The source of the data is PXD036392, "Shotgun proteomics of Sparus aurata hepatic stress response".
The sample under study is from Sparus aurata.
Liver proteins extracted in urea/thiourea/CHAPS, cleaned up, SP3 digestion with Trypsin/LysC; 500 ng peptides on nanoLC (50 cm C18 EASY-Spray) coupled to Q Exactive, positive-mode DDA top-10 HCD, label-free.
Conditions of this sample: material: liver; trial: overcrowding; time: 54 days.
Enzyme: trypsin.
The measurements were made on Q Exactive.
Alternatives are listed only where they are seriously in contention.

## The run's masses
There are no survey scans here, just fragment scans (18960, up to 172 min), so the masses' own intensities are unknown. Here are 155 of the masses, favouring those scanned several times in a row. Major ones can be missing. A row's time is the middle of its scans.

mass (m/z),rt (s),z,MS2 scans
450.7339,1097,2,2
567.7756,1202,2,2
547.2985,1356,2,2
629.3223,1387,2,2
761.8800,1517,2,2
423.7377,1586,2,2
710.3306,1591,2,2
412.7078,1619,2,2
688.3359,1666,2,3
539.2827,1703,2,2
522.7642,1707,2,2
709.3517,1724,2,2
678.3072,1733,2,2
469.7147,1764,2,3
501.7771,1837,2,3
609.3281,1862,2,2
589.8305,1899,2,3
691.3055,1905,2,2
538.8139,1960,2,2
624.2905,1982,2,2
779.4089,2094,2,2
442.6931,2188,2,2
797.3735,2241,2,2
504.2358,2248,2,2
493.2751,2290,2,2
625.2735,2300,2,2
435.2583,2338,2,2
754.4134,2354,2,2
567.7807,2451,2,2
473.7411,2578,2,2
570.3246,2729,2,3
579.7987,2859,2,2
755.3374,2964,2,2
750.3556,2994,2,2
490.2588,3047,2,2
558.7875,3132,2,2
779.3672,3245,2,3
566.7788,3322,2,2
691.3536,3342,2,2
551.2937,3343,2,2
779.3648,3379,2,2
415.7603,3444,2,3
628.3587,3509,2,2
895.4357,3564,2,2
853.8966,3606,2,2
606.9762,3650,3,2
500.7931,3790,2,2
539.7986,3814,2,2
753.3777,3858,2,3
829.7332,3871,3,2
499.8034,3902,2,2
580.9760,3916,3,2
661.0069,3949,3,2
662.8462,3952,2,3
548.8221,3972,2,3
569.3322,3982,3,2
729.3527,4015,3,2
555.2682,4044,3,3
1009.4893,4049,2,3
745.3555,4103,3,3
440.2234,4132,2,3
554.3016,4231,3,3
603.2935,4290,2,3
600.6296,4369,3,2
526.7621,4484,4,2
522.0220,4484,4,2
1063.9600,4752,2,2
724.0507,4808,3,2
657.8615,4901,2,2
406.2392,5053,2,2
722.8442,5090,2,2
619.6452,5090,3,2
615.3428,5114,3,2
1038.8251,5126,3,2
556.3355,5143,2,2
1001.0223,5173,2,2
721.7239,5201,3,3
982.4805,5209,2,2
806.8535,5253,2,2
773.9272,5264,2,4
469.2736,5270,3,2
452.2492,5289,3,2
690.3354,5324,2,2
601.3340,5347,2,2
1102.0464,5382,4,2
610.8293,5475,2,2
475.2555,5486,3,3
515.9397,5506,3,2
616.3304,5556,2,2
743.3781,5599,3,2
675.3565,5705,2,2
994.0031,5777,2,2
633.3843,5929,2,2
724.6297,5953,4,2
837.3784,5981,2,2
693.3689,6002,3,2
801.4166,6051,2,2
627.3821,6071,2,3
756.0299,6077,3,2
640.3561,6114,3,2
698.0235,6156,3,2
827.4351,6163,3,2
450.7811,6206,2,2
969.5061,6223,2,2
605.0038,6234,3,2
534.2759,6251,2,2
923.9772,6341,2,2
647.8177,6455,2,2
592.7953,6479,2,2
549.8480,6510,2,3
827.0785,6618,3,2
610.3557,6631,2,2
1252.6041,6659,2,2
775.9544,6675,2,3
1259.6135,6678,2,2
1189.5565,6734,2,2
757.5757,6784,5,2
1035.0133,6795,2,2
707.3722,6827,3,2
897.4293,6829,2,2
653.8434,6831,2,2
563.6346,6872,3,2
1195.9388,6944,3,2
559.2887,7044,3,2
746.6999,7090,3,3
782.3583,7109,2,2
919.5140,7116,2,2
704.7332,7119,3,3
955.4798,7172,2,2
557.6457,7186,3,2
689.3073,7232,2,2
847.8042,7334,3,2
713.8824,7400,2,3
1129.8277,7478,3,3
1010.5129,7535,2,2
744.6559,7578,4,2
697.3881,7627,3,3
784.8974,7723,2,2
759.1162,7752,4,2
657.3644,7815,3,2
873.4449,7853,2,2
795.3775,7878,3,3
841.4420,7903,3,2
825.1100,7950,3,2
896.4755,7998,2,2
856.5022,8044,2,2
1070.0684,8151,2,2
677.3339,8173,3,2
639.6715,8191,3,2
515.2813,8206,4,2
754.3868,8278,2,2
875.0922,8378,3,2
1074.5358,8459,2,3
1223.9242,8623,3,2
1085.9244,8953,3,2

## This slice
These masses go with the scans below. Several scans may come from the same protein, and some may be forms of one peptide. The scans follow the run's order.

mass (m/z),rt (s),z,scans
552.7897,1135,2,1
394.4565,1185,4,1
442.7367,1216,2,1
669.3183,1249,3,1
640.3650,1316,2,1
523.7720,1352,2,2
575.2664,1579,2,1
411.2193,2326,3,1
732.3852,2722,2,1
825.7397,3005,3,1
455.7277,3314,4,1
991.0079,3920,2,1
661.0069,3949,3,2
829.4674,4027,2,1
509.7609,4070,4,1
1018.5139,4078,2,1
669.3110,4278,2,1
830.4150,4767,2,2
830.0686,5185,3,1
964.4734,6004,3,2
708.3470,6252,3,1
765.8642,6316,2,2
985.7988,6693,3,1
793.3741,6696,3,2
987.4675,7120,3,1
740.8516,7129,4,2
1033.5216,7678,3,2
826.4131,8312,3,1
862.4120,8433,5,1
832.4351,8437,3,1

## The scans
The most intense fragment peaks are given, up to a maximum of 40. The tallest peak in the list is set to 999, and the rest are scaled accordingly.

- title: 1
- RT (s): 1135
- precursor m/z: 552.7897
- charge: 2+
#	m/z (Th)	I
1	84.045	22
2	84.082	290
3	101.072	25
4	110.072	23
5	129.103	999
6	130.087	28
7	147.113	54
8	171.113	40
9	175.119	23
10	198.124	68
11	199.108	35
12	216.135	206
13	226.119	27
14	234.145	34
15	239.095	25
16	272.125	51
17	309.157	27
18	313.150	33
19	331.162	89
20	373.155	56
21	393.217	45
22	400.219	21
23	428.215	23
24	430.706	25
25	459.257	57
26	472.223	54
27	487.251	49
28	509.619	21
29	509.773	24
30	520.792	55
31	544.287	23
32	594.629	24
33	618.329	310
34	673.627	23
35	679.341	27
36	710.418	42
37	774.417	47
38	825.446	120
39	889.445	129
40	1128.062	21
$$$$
Peak labels: 147.113 = y1, 393.217 = y3, 618.329 = y5, 774.417 = y7, 889.445 = y8, 216.135 = b2, 331.162 = b3, 487.251 = b5, 129.103 = y1-18, 130.087 = y1-17, 710.418 = y7-64, 825.446 = y8-64, 198.124 = b2-18, 199.108 = b2-17, 313.150 = b3-18, 459.257 = a5, 520.792 = precursor-64(2+), 272.125 = int(DGV), 373.155 = int(PQM[Oxidation]), 400.219 = int(KDGV), 472.223 = int(VPQM[Oxidation]), 84.045 = Q-17 immonium, 84.082 = K-17 immonium, 101.072 = Q immonium
Proposed sequence: SKDGVPQM[Oxidation]VK
Match confidence: secure, 99%
Next best: -
Source protein: Alcohol dehydrogenase 1 (LOC115566466, A0A671WN04)

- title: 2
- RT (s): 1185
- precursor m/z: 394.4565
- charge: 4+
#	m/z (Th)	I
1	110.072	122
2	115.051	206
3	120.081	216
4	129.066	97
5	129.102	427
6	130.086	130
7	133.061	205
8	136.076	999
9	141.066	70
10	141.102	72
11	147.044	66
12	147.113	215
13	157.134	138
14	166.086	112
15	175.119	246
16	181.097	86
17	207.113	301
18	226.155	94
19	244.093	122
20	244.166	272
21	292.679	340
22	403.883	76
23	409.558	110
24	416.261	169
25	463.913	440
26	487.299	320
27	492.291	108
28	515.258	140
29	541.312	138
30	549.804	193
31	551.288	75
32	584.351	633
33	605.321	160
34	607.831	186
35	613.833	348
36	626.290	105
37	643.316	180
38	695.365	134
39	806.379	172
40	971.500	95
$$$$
Peak labels: 175.119 = y1, 416.261 = y3, 487.299 = y4, 584.351 = y5, 292.679 = y5(2+), 492.291 = y8(2+), 549.804 = y9(2+), 613.833 = y10(2+), 409.558 = y10(3+), 695.365 = y11(2+), 463.913 = y11(3+), 115.051 = b2, 605.321 = y10-17(2+), 129.066 = int(GA), 226.155 = int(KP), 244.093 = int(QD), 515.258 = int(DRDK), 136.076 = Y immonium
Proposed sequence: GGAYQDRDKPAQIR
Match confidence: secure, 99%
Next best: -
Source protein: T-complex protein 1 subunit delta (CCT4, A0A671TEU4)

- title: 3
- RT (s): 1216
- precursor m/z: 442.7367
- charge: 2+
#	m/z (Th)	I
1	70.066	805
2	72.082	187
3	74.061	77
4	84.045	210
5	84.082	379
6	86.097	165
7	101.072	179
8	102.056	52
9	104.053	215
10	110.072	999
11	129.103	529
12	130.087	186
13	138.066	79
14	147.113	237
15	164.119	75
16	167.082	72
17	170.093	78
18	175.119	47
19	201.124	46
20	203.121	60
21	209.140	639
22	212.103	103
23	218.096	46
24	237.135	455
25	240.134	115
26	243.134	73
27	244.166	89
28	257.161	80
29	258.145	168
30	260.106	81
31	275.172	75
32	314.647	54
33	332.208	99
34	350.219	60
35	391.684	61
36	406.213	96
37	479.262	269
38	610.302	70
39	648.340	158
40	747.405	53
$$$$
Peak labels: 147.113 = y1, 275.172 = y2, 406.213 = y3, 648.340 = y5, 747.405 = y6, 237.135 = b2, 350.219 = b3, 479.262 = b4, 240.134 = b4(2+), 610.302 = b5, 129.103 = y1-18, 130.087 = y1-17, 257.161 = y2-18, 258.145 = y2-17, 332.208 = b3-18, 209.140 = a2, 243.134 = int(LE), 260.106 = int(MQ), 72.082 = V immonium, 84.045 = E-18 immonium, 84.082 = K-17 immonium, 86.097 = L/I immonium, 101.072 = Q immonium, 102.056 = E immonium, 104.053 = M immonium, 110.072 = H immonium
Proposed sequence: HVLEMQK
Match confidence: secure, 99%
Next best: -
Source protein: Betaine homocysteine methyltransferase (BHMT, Q1KMD2)

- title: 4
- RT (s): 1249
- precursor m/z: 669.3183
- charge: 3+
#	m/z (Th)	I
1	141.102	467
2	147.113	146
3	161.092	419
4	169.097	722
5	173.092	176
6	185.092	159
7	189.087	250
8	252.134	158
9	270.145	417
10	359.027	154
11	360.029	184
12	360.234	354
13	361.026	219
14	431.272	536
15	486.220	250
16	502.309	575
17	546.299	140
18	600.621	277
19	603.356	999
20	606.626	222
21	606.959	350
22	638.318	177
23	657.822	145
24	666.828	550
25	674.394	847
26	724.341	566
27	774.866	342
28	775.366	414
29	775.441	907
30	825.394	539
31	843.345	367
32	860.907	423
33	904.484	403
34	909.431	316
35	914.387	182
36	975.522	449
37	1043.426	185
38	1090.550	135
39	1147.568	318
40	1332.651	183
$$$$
Peak labels: 147.113 = y1, 360.234 = y3, 431.272 = y4, 502.309 = y5, 603.356 = y6, 674.394 = y7, 775.441 = y8, 904.484 = y9, 975.522 = y10, 1090.550 = y11, 1147.568 = y12, 638.318 = y14(2+), 1332.651 = y15, 666.828 = y15(2+), 724.341 = y16(2+), 774.866 = y17(2+), 825.394 = y18(2+), 860.907 = y19(2+), 909.431 = y20(2+), 606.626 = y20(3+), 189.087 = b2, 657.822 = y15-18(2+), 161.092 = a2, 141.102 = int(PA-28), 169.097 = int(PA), 173.092 = int(AT), 185.092 = int(SP), 252.134 = int(PAT-18), 270.145 = int(PAT), 486.220 = int(PATTD), 606.959 = y20(3+) M+1, 775.366 = y17(2+) M+1
Proposed sequence: TSPATTDGGAGDAETATAAGRK
Match confidence: secure, 99%
Next best: -
Source protein: Apoptotic chromatin condensation inducer 1b (acin1b, A0A671UR52)

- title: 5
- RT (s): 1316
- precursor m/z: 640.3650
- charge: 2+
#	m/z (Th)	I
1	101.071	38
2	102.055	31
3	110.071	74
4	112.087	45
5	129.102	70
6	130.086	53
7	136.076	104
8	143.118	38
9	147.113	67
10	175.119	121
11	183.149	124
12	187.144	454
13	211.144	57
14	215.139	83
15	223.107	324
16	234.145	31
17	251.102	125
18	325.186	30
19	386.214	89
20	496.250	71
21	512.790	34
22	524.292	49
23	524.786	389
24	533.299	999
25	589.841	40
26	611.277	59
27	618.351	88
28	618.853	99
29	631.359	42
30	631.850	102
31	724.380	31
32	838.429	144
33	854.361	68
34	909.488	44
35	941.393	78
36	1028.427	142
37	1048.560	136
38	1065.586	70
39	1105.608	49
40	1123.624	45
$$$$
Peak labels: 175.119 = y1, 386.214 = y3, 1065.586 = y9, 533.299 = y9(2+), 589.841 = y10(2+), 215.139 = b2, 1105.608 = b10, 724.380 = y6-17, 838.429 = y7-17, 1048.560 = y9-17, 524.786 = y9-17(2+), 187.144 = a2, 631.359 = precursor-18(2+), 631.850 = precursor-17(2+), 183.149 = int(IP-28), 211.144 = int(IP), 325.186 = int(PIN), 101.071 = Q immonium, 112.087 = R-17 immonium
Proposed sequence: TIPINQARPNR
Match confidence: probable, 90%
Next best: -
Source protein: Aldehyde dehydrogenase 1 family member L1 (ALDH1L1, A0A671UEE5)
Likely interfering peptide: SYSSGGEDGYTR (2+), giving 251.102 = b2, 496.250 = y4, 611.277 = y5, 854.361 = y8, 941.393 = y9, 1028.427 = y10

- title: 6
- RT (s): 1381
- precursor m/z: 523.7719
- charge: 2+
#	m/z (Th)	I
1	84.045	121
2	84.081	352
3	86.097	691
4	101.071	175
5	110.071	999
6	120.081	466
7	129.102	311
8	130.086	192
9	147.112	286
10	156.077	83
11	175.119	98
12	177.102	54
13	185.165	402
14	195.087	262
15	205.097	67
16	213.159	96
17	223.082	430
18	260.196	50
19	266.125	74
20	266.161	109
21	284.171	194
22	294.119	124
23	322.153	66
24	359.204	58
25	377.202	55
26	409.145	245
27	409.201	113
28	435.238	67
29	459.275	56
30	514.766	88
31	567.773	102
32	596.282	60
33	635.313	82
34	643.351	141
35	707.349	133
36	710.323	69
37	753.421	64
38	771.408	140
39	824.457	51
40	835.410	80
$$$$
Peak labels: 147.112 = y1, 284.171 = y2, 753.421 = y6, 824.457 = y7, 223.082 = b2, 294.119 = b3, 409.145 = b4, 635.313 = b6, 129.102 = y1-18, 130.086 = y1-17, 266.161 = y2-18, 195.087 = a2, 266.125 = a3, 514.766 = precursor-18(2+), 84.045 = Q-17 immonium, 84.081 = K-17 immonium, 86.097 = L/I immonium, 101.071 = Q immonium, 110.071 = H immonium
Proposed sequence: [Formyl]-GHADLLQHK
Match confidence: probable, 85%
Next best: -
Source protein: Betaine homocysteine methyltransferase (BHMT, Q1KMD2)

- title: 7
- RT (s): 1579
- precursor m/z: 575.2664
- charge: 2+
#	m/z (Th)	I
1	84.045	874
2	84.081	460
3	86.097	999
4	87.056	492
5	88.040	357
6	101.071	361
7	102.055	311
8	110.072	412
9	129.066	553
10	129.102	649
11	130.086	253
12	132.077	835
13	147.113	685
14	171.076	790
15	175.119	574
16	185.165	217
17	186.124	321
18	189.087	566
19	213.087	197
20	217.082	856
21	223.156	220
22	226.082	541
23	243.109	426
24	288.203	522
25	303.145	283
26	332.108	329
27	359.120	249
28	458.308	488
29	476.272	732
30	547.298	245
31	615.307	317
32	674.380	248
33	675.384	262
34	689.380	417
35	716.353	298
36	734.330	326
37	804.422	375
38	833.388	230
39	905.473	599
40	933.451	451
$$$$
Peak labels: 147.113 = y1, 476.272 = y4, 689.380 = y6, 933.451 = y8, 217.082 = b2, 332.108 = b3, 129.102 = y1-18, 130.086 = y1-17, 189.087 = a2, 359.120 = int(DEN), 84.045 = E-18 immonium, 84.081 = K-17 immonium, 86.097 = L/I immonium, 87.056 = N immonium, 88.040 = D immonium, 102.055 = E immonium
Proposed sequence: TDDENVSLEK
Match confidence: secure, 99%
Next best: -
Source protein: B box-type domain-containing protein (A0A671UPJ7)

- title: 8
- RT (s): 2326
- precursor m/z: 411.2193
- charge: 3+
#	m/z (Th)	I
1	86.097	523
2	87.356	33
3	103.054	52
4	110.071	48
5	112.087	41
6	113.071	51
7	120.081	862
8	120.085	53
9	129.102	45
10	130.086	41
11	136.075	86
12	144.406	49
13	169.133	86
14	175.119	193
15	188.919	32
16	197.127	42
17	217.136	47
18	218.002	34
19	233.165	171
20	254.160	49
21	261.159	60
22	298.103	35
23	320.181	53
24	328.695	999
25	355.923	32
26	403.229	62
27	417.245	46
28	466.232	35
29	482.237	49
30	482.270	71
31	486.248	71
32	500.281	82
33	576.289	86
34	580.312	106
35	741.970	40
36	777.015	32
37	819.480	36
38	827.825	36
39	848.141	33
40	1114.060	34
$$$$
Peak labels: 175.119 = y1, 403.229 = y3, 328.695 = y5(2+), 486.248 = y8(2+), 261.159 = b2, 320.181 = y5-17(2+), 233.165 = a2, 254.160 = int(PR), 482.270 = int(PRVE), 86.097 = L/I immonium, 112.087 = R-17 immonium, 120.081 = F immonium
Proposed sequence: FLEADPRVER
Match confidence: probable, 90%
Next best: -
Source protein: Cystathionine gamma-lyase (CTH, A0A671Z3I2)

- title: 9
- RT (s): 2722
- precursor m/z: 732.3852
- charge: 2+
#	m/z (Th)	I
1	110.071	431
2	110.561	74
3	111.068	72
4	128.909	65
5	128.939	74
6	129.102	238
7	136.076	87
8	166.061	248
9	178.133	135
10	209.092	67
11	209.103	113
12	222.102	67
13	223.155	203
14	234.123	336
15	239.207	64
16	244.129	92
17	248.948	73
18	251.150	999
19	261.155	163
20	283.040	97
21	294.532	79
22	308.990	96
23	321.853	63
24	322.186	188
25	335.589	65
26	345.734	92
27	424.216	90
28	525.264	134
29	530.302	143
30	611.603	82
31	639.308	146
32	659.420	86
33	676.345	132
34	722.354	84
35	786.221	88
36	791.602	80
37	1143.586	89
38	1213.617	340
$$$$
Peak labels: 261.155 = y2, 424.216 = y3, 525.264 = y4, 639.308 = y5, 1213.617 = y11, 251.150 = b2, 322.186 = b3, 129.102 = y1-18, 244.129 = y2-17, 223.155 = a2, 209.103 = int(HA), 110.071 = H immonium, 136.076 = Y immonium
Proposed sequence: LHAGTVFVNTYNK
Match confidence: secure, 99%
Next best: -
Source protein: Aldehyde dehydrogenase 1 family member L1 (ALDH1L1, A0A671UEE5)

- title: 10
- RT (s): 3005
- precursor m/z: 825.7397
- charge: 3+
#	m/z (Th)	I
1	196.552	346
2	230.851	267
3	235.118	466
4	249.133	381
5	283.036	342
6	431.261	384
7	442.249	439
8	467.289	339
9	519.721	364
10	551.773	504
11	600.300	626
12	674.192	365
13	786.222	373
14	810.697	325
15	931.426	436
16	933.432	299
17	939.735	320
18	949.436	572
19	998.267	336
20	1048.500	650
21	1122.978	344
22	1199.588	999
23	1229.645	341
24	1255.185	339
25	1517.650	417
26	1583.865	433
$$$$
Peak labels: 551.773 = y9(2+), 1199.588 = y10, 600.300 = y10(2+), 235.118 = b2, 949.436 = b9, 1048.500 = b10, 931.426 = b9-18
Proposed sequence: HPGVTVDNEVVEPSGQQLHNYR
Match confidence: uncertain, 60%
Next best: -
Source protein: Histamine N-methyltransferase (hnmt, A0A671XNE4), if the peptide is right

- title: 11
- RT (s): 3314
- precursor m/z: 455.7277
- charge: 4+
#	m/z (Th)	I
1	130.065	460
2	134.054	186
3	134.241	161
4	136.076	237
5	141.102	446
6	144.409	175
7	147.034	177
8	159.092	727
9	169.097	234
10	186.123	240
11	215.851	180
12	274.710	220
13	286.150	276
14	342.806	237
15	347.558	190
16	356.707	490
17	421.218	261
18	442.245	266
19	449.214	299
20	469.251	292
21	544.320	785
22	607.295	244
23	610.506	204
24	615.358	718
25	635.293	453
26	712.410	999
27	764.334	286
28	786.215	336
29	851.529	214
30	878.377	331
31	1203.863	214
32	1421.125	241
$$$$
Peak labels: 544.320 = y5, 615.358 = y6, 712.410 = y7, 356.707 = y7(2+), 286.150 = b2, 449.214 = b3, 635.293 = b4, 764.334 = b5, 878.377 = b6, 421.218 = a3, 607.295 = a4, 141.102 = int(PA-28), 169.097 = int(PA), 469.251 = int(PASGR), 136.076 = Y immonium, 159.092 = W immonium
Proposed sequence: REYWENVMPASGRPK
Match confidence: secure, 99%
Next best: -
Source protein: Betaine homocysteine methyltransferase (BHMT, Q1KMD2)

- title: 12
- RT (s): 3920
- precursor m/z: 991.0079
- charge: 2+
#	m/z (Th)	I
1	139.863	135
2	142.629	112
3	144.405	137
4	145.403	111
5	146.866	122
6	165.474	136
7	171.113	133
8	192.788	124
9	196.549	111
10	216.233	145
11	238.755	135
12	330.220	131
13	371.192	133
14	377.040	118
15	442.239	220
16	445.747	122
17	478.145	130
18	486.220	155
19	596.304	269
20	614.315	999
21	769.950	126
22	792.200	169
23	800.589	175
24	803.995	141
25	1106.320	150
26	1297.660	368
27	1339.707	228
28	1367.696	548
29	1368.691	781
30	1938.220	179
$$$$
Peak labels: 614.315 = y6, 1297.660 = y12, 1368.691 = y13, 171.113 = b2, 371.192 = b4, 1367.696 = b13, 596.304 = y6-18, 1339.707 = a13
Proposed sequence: AVAEELAPERGIMPPGSEK
Match confidence: probable, 90%
Next best: -
Source protein: Betaine homocysteine methyltransferase (BHMT, Q1KMD2)

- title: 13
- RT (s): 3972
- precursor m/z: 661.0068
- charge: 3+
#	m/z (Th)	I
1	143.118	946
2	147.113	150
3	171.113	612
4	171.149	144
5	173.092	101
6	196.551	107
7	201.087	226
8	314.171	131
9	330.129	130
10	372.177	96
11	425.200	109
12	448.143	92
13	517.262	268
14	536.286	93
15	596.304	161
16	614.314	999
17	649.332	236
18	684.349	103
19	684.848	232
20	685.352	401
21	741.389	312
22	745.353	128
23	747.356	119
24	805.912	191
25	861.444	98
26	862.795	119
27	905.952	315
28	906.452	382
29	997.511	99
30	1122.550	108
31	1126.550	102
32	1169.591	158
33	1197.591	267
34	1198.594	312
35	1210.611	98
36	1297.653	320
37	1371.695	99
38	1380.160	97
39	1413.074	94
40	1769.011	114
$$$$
Same neutral mass as scan 12, in a different charge state. Recurring here: that scan's b2, y6 and y12.
Peak labels: 147.113 = y1, 517.262 = y5, 614.314 = y6, 745.353 = y7, 536.286 = y10(2+), 1297.653 = y12, 649.332 = y12(2+), 684.848 = y13(2+), 741.389 = y14(2+), 805.912 = y15(2+), 905.952 = y17(2+), 171.113 = b2, 684.349 = b7, 173.092 = y3-18(2+), 596.304 = y6-18, 143.118 = a2, 201.087 = int(AE), 314.171 = int(ELA), 330.129 = int(AEE), 372.177 = int(EEL), 906.452 = y17(2+) M+1
Proposed sequence: AVAEELAPERGIMPPGSEK
Match confidence: secure, 99%
Next best: -
Source protein: Betaine homocysteine methyltransferase (BHMT, Q1KMD2)

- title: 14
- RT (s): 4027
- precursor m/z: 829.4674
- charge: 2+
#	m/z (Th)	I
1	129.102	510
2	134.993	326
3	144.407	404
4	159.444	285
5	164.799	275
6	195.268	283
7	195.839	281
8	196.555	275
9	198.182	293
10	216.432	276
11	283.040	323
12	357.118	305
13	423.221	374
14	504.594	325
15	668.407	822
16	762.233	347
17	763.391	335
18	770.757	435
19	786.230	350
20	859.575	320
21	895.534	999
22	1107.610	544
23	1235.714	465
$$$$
Peak labels: 423.221 = y3, 763.391 = y6, 668.407 = b6, 895.534 = b8, 1107.610 = b10, 1235.714 = b11, 129.102 = y1-18
Proposed sequence: RIIAVDINPDKFEK
Match confidence: probable, 90%
Next best: -
Source protein: Alcohol dehydrogenase 1 (LOC115566466, A0A671WN04)

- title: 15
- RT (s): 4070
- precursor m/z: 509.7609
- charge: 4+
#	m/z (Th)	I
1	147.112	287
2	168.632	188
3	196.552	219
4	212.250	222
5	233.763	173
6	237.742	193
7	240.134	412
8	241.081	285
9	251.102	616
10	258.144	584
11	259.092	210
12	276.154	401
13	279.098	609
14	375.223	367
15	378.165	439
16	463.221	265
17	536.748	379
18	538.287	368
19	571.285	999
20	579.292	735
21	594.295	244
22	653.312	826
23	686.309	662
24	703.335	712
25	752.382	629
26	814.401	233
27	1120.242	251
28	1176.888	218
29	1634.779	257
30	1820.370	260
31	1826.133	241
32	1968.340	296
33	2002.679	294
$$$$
Peak labels: 147.112 = y1, 276.154 = y2, 375.223 = y3, 538.287 = y4, 653.312 = y5, 752.382 = y6, 571.285 = b5, 686.309 = b6, 814.401 = b7, 536.748 = b9(2+), 258.144 = y2-18, 463.221 = b8-18(2+), 241.081 = int(EE-18), 251.102 = int(DY-28), 259.092 = int(EE), 279.098 = int(DY), 378.165 = int(VDY)
Proposed sequence: LRGEDDKEELVVDYVEK
Match confidence: secure, 99%
Next best: -
Source protein: Aldehyde dehydrogenase 1 family member L1 (ALDH1L1, A0A671UEE5)

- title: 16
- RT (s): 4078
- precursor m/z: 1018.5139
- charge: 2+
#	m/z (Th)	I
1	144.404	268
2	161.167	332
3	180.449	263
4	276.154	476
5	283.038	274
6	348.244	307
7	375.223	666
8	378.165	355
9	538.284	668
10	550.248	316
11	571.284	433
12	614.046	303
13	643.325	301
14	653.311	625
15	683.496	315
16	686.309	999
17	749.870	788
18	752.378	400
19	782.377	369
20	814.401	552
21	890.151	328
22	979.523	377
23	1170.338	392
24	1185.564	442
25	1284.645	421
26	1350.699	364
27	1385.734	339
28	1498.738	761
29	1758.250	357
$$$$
Same neutral mass as scan 15, at another charge and at about the same time. The peaks in common include scan 15's b5, b6, b7, y2, y3, y4, y5 and y6.
Peak labels: 276.154 = y2, 375.223 = y3, 538.284 = y4, 653.311 = y5, 752.378 = y6, 1350.699 = y11, 571.284 = b5, 686.309 = b6, 814.401 = b7, 1185.564 = b10, 1284.645 = b11, 1498.738 = b13, 749.870 = b13(2+), 782.377 = y13-17(2+), 378.165 = int(VDY)
Proposed sequence: LRGEDDKEELVVDYVEK
Match confidence: secure, 99%
Next best: -
Source protein: Aldehyde dehydrogenase 1 family member L1 (ALDH1L1, A0A671UEE5)

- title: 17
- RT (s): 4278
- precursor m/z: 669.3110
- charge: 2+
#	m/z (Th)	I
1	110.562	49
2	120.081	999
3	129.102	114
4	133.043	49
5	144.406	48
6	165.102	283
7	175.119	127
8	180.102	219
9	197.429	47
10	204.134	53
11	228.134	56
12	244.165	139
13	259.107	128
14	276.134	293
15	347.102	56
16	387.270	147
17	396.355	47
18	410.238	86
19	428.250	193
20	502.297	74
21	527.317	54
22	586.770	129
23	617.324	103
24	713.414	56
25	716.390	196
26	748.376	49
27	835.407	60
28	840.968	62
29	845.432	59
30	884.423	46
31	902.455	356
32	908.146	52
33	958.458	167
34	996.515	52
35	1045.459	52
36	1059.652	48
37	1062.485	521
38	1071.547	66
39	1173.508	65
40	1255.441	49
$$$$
Peak labels: 175.119 = y1, 387.270 = y3, 502.297 = y4, 617.324 = y5, 716.390 = y6, 845.432 = y7, 902.455 = y8, 1062.485 = y9, 276.134 = b2, 1045.459 = y9-17, 1173.508 = y10-17, 586.770 = y10-18(2+), 259.107 = b2-17, 347.102 = int(C[Carbamidomethyl]GE), 120.081 = F immonium, 133.043 = C(cam) immonium
Proposed sequence: FQC[Carbamidomethyl]GEVDDVLR
Match confidence: secure, 99%
Next best: -
Source protein: Aldehyde dehydrogenase 1 family member L1 (ALDH1L1, A0A671UEE5)

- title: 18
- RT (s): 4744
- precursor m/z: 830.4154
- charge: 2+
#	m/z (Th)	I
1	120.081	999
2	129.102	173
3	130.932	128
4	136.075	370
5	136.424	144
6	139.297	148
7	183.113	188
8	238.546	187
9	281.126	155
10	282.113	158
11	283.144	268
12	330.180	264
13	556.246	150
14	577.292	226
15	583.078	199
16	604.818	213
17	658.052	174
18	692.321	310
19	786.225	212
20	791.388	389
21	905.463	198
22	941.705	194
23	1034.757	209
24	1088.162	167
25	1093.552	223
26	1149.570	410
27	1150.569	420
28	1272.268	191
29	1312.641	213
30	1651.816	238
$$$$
Peak labels: 577.292 = y6, 692.321 = y7, 791.388 = y8, 1149.570 = y12, 1312.641 = y13, 129.102 = y1-18, 183.113 = b2-18, 330.180 = b3-18, 120.081 = F immonium, 136.075 = Y immonium, 1150.569 = y12 M+1
Proposed sequence: VTFYGSTLVDNSSAAK
Match confidence: probable, 90%
Next best: -
Source protein: Aldehyde dehydrogenase 1 family member L1 (ALDH1L1, A0A671UEE5)

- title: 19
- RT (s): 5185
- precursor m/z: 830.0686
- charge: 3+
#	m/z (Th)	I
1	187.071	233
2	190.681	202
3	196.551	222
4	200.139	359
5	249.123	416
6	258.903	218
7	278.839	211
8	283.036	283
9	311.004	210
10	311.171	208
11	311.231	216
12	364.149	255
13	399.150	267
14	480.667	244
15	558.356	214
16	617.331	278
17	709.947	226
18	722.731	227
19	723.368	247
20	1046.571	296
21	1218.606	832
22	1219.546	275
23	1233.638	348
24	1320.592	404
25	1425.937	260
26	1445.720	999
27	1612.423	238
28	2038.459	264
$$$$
Peak labels: 558.356 = y5, 1233.638 = y11, 617.331 = y11(2+), 1445.720 = y13, 723.368 = y13(2+), 364.149 = b3, 249.123 = a2, 399.150 = int(PDGE)
Proposed sequence: EFSVTGSTYAPDGEVFQDSKPVK
Match confidence: uncertain, 60%
Next best: -
Source protein: Calcium-transporting ATPase (ATP2A2, A0A671UQP5), if the peptide is right

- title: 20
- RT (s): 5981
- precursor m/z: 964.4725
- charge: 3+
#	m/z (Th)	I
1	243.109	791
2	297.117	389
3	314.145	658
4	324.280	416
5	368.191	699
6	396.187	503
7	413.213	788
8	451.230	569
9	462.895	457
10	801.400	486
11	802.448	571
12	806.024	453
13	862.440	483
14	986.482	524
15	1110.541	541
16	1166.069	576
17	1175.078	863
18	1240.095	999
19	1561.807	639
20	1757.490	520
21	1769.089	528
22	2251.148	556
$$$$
Peak labels: 802.448 = y7, 862.440 = y15(2+), 986.482 = y17(2+), 1110.541 = y19(2+), 1240.095 = y21(2+), 314.145 = b4, 413.213 = b5, 1166.069 = y20-17(2+), 297.117 = b4-17, 396.187 = b5-17, 243.109 = int(GAN)
Proposed sequence: AGANVMQTFTFYASDDKLENRGQSLK
Match confidence: uncertain, 60%
Next best: -
Source protein: Betaine homocysteine methyltransferase (BHMT, Q1KMD2), if the peptide is right

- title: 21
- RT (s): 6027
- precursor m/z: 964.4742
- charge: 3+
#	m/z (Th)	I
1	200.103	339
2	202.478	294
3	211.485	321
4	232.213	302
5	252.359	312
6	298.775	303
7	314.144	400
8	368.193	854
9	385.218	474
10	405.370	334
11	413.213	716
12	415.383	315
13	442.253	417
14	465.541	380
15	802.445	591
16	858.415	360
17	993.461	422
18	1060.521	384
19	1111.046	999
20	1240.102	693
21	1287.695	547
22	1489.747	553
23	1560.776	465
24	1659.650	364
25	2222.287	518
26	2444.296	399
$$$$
Peak labels: 802.445 = y7, 1287.695 = y11, 1489.747 = y13, 1560.776 = y14, 1240.102 = y21(2+), 200.103 = b3, 314.144 = b4, 413.213 = b5, 385.218 = a5
Proposed sequence: AGANVMQTFTFYASDDKLENRGQSLK
Match confidence: probable, 90%
Next best: -
Source protein: Betaine homocysteine methyltransferase (BHMT, Q1KMD2)

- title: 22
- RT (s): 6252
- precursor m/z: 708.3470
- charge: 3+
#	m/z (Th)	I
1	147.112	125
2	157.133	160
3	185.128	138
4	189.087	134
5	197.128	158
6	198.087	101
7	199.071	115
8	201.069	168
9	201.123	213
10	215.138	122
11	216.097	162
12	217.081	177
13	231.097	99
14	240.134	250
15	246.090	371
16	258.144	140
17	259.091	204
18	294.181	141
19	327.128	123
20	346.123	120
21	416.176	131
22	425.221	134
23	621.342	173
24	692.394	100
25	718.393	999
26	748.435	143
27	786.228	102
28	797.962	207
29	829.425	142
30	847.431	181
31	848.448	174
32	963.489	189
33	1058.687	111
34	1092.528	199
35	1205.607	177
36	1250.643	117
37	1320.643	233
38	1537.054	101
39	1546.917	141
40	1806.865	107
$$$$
Peak labels: 147.112 = y1, 294.181 = y2, 197.128 = y3(2+), 621.342 = y5, 718.393 = y6, 847.431 = y7, 258.144 = b2, 829.425 = y7-18, 240.134 = b2-18, 425.221 = int(PPMV)
Proposed sequence: EKFDAVELNTEEPPMVFK
Match confidence: probable, 90%
Next best: -
Source protein: Ubiquitin carboxyl-terminal hydrolase (USP14, A0A671Y160)
Likely interfering peptide: MNLSEEVDLEDYVARPDK (3+), giving 246.090 = b2, 963.489 = y8, 1092.528 = y9, 1205.607 = y10, 1320.643 = y11

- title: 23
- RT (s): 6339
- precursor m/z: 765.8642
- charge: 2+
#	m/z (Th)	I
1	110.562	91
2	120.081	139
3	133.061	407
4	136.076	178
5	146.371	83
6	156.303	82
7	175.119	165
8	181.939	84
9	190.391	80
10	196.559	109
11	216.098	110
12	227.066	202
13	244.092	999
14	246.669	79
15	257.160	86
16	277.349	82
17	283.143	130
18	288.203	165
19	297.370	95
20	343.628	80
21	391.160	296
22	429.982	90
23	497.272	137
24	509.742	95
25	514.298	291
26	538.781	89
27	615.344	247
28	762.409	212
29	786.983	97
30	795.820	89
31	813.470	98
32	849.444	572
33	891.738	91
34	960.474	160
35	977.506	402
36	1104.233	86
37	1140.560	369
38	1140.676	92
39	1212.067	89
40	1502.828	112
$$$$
Peak labels: 175.119 = y1, 288.203 = y2, 514.298 = y4, 615.344 = y5, 762.409 = y6, 849.444 = y7, 977.506 = y8, 1140.560 = y9, 244.092 = b2, 391.160 = b3, 497.272 = y4-17, 960.474 = y8-17, 227.066 = b2-17, 216.098 = a2, 120.081 = F immonium, 136.076 = Y immonium
Proposed sequence: DQFYQSFTPEIR
Match confidence: secure, 99%
Next best: -
Source protein: Histamine N-methyltransferase (hnmt, A0A671XNE4)

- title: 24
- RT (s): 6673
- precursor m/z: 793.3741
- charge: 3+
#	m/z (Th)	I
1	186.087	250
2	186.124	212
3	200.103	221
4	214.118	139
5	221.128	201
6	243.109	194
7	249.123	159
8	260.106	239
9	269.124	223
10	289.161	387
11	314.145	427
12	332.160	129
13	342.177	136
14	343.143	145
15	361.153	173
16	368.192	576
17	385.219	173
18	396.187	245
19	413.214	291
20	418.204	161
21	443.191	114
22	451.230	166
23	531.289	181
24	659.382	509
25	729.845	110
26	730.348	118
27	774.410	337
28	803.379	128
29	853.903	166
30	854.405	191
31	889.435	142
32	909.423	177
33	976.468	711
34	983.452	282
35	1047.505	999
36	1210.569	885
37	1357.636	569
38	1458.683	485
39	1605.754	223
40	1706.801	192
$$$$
Against scan 21, this peptide measures about 513.30 Da lighter. The peaks in common include that scan's b3, b4 and b5. Moved by the same mass, divided by the ion's charge: scan 21's y11 to 774.410 (y6 here), y13 to 976.468 (y8 here), y21(2+) to 983.452 (y16(2+) here).
Peak labels: 289.161 = y2, 418.204 = y3, 531.289 = y4, 659.382 = y5, 774.410 = y6, 889.435 = y7, 976.468 = y8, 1047.505 = y9, 1210.569 = y10, 1357.636 = y11, 1458.683 = y12, 729.845 = y12(2+), 1605.754 = y13, 803.379 = y13(2+), 1706.801 = y14, 853.903 = y14(2+), 983.452 = y16(2+), 200.103 = b3, 314.145 = b4, 413.214 = b5, 909.423 = y15-17(2+), 396.187 = b5-17, 385.219 = a5, 186.087 = int(AN), 186.124 = int(NV-28), 214.118 = int(NV), 221.128 = int(TF-28), 243.109 = int(GAN), 249.123 = int(TF), 260.106 = int(MQ), 342.177 = int(GANV), 343.143 = int(MQT-18), 361.153 = int(MQT), 730.348 = y12(2+) M+1, 854.405 = y14(2+) M+1
Proposed sequence: AGANVMQTFTFYASDDKLENR
Match confidence: secure, 99%
Next best: -
Source protein: Betaine homocysteine methyltransferase (BHMT, Q1KMD2)

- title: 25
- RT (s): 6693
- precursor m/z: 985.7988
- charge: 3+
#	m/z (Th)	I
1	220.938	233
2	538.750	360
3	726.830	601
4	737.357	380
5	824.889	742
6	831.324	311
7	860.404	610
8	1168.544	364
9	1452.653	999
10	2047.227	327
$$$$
Peak labels: 1452.653 = y16, 726.830 = y16(2+), 824.889 = y18(2+), 860.404 = y19(2+), 737.357 = b6
Proposed sequence: EYLSLMAELGEAPVPTSGGGHSSNQGGGPR
Match confidence: uncertain, 60%
Next best: -
Source protein: Branchpoint-bridging protein (SF1, A0A671VE23), if the peptide is right

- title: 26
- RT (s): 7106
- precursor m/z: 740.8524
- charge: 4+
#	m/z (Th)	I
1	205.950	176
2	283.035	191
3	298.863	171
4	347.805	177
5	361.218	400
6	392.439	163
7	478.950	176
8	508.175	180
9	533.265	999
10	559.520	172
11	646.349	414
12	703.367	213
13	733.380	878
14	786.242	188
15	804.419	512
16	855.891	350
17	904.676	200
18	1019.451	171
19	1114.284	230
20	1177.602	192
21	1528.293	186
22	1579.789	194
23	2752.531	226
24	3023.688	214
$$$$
Peak labels: 361.218 = y3, 533.265 = y5, 646.349 = y6, 733.380 = y7, 804.419 = y8, 855.891 = b15(2+)
Proposed sequence: ASEEAFSEHMDHIILFNNAASLGDVSR
Match confidence: uncertain, 60%
Next best: -
Source protein: Sepiapterin reductase (SPR, A0A671YBV4), if the peptide is right

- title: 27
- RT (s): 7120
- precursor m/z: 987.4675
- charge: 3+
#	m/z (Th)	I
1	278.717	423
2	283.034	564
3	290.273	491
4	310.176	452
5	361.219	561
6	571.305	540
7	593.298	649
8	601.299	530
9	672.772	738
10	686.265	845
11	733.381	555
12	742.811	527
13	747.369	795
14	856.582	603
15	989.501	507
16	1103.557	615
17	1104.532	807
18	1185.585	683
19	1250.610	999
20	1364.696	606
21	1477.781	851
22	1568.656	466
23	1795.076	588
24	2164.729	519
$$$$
Peak labels: 361.219 = y3, 733.381 = y7, 989.501 = y10, 1250.610 = y12, 686.265 = b12(2+), 742.811 = b13(2+)
Proposed sequence: ASEEAFSEHMDHIILFNNAASLGDVSR
Match confidence: probable, 90%
Next best: -
Source protein: Sepiapterin reductase (SPR, A0A671YBV4)

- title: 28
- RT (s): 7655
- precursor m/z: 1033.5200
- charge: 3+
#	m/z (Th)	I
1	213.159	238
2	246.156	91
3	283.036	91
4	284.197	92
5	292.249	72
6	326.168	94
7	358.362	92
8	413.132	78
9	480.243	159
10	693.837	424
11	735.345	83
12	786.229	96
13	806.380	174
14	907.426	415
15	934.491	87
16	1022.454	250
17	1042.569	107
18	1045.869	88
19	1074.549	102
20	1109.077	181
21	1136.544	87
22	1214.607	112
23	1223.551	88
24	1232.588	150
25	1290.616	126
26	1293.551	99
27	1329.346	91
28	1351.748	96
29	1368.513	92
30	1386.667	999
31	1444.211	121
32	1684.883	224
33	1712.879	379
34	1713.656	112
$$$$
Peak labels: 246.156 = y2, 735.345 = y6, 806.380 = y7, 907.426 = y8, 1022.454 = y9, 1232.588 = y11, 1386.667 = y13, 693.837 = y13(2+), 1214.607 = y22(2+), 213.159 = b2, 284.197 = b3, 1712.879 = b15, 1684.883 = a15, 326.168 = int(PDL), 480.243 = int(PGPLD)
Proposed sequence: VLAEEEPDLRVLNYAPGPLDTAMQTEAR
Match confidence: probable, 90%
Next best: -
Source protein: Sepiapterin reductase (SPR, A0A671YBV4)

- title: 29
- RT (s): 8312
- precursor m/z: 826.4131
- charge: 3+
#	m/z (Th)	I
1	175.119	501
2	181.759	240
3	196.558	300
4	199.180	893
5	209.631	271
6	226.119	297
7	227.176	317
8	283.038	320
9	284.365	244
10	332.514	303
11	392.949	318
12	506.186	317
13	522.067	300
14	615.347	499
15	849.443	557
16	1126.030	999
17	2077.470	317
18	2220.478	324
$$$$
Against scan 23, the neutral mass is about 946.50 Da heavier. Shared peaks include scan 23's y1, y5 and y7.
Peak labels: 175.119 = y1, 615.347 = y5, 849.443 = y7, 1126.030 = y18(2+), 227.176 = b2, 199.180 = a2
Proposed sequence: LLNFMTARDQFYQSFTPEIR
Match confidence: uncertain, 60%
Next best: -
Source protein: Histamine N-methyltransferase (hnmt, A0A671XNE4), if the peptide is right

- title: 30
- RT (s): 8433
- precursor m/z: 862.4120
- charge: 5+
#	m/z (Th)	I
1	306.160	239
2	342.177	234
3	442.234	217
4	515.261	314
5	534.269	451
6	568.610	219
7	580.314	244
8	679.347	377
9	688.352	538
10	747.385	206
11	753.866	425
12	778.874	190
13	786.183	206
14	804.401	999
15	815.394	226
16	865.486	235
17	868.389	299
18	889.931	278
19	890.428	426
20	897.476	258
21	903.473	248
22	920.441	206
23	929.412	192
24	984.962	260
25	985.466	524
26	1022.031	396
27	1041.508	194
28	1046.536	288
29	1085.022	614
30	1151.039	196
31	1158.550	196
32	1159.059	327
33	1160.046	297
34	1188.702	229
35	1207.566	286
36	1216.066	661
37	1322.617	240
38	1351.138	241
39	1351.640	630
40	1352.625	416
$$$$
Peak labels: 920.441 = y17(2+), 984.962 = y18(2+), 1041.508 = y19(2+), 1085.022 = y20(2+), 1158.550 = y21(2+), 1216.066 = y22(2+), 1322.617 = y25(2+), 1351.138 = y26(2+), 1046.536 = b9, 580.314 = b10(2+), 688.352 = b12(2+), 753.866 = b13(2+), 804.401 = b14(2+), 889.931 = b17(2+), 1207.566 = y22-17(2+), 515.261 = b9-17(2+), 679.347 = b12-18(2+), 342.177 = int(NQV), 890.428 = b17(2+) M+1, 985.466 = y18(2+) M+1, 1159.059 = y21(2+) M+1, 1351.640 = y26(2+) M+1
Proposed sequence: DHNKPINQVLSEMTGGGVDFSLECVGNVEVM[Oxidation]RSALESCVK
Match confidence: probable, 90%
Next best: -
Source protein: Alcohol dehydrogenase 1 (LOC115566466, A0A671WN04)

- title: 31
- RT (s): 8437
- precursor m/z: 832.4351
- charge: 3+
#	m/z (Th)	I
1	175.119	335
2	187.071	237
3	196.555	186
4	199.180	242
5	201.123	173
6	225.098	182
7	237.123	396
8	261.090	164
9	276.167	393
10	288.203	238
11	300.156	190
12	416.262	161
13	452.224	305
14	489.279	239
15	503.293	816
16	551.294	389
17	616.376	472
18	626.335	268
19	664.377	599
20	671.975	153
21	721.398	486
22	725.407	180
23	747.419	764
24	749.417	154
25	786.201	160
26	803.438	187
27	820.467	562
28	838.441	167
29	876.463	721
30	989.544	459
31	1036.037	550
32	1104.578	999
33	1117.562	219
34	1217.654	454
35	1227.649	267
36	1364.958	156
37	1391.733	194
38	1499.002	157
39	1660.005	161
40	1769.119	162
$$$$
Peak labels: 175.119 = y1, 288.203 = y2, 416.262 = y3, 503.293 = y4, 616.376 = y5, 747.419 = y6, 876.463 = y7, 989.544 = y8, 1104.578 = y9, 1217.654 = y10, 225.098 = b2, 452.224 = b4, 551.294 = b5, 664.377 = b6, 721.398 = b7, 820.467 = b8, 1391.733 = b15, 803.438 = b8-17, 187.071 = int(GE), 201.123 = int(LS), 261.090 = int(EM), 300.156 = int(GEI)
Proposed sequence: SHLNVIGVGSGAGEIDLEMLSQLR
Match confidence: secure, 99%
Next best: -
Source protein: Histamine N-methyltransferase (hnmt, A0A671XNE4)

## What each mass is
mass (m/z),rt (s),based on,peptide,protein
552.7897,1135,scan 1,SKDGVPQM[Oxidation]VK,Alcohol dehydrogenase 1 (A0A671WN04)
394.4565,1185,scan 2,GGAYQDRDKPAQIR,CCT4
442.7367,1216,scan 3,HVLEMQK,BHMT
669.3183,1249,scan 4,TSPATTDGGAGDAETATAAGRK,acin1b
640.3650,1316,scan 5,TIPINQARPNR,ALDH1L1
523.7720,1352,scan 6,[Formyl]-GHADLLQHK,BHMT
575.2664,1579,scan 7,TDDENVSLEK,B box-type domain-containing protein (A0A671UPJ7)
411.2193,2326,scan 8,FLEADPRVER,CTH
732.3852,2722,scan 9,LHAGTVFVNTYNK,ALDH1L1
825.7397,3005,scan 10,HPGVTVDNEVVEPSGQQLHNYR (uncertain),"hnmt, if the peptide is right"
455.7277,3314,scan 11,REYWENVMPASGRPK,BHMT
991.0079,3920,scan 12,AVAEELAPERGIMPPGSEK,BHMT
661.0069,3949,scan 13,AVAEELAPERGIMPPGSEK,BHMT
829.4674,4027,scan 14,RIIAVDINPDKFEK,Alcohol dehydrogenase 1 (A0A671WN04)
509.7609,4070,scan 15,LRGEDDKEELVVDYVEK,ALDH1L1
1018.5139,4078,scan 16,LRGEDDKEELVVDYVEK,ALDH1L1
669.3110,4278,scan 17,FQC[Carbamidomethyl]GEVDDVLR,ALDH1L1
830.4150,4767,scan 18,VTFYGSTLVDNSSAAK,ALDH1L1
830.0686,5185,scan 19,EFSVTGSTYAPDGEVFQDSKPVK (uncertain),"ATP2A2, if the peptide is right"
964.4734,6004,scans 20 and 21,AGANVMQTFTFYASDDKLENRGQSLK,BHMT
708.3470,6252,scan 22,EKFDAVELNTEEPPMVFK,USP14
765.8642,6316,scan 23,DQFYQSFTPEIR,hnmt
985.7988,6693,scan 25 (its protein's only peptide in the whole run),EYLSLMAELGEAPVPTSGGGHSSNQGGGPR (uncertain),"SF1, if the peptide is right (rests on one peptide)"
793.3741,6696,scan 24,AGANVMQTFTFYASDDKLENR,BHMT
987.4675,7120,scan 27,ASEEAFSEHMDHIILFNNAASLGDVSR,SPR
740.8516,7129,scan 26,ASEEAFSEHMDHIILFNNAASLGDVSR (uncertain),"SPR, if the peptide is right"
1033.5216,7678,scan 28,VLAEEEPDLRVLNYAPGPLDTAMQTEAR,SPR
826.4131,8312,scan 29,LLNFMTARDQFYQSFTPEIR (uncertain),"hnmt, if the peptide is right"
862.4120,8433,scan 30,DHNKPINQVLSEMTGGGVDFSLECVGNVEVM[Oxidation]RSALESCVK,Alcohol dehydrogenase 1 (A0A671WN04)
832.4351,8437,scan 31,SHLNVIGVGSGAGEIDLEMLSQLR,hnmt

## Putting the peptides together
- Scans 1, 14 and 30: 3 peptides of Alcohol dehydrogenase 1 (LOC115566466, A0A671WN04). These scans cover residues 220-233, 247-286 and 325-334 of its 398 residues.
- Scans 3, 6, 11, 12, 13, 21 and 24: 6 peptides of Betaine homocysteine methyltransferase (BHMT, Q1KMD2). These scans cover residues 61-86, 302-320, 342-356, 371-379 and 389-395 of its 401 residues. Scan 20 may belong here too.
- Scans 5, 9, 15, 16, 17 and 18: 5 peptides of Aldehyde dehydrogenase 1 family member L1 (ALDH1L1, A0A671UEE5). These scans cover residues 262-277, 443-459, 592-602, 863-873 and 901-913 of its 950 residues.
- Scans 23 and 31: 2 peptides of Histamine N-methyltransferase (hnmt, A0A671XNE4). These scans cover residues 52-75 and 496-507 of its 539 residues. Scans 10 and 29 may belong here too.
- Scans 27 and 28: 2 peptides of Sepiapterin reductase (SPR, A0A671YBV4). These scans cover residues 91-117 and 191-218 of its 269 residues. Scan 26 may belong here too.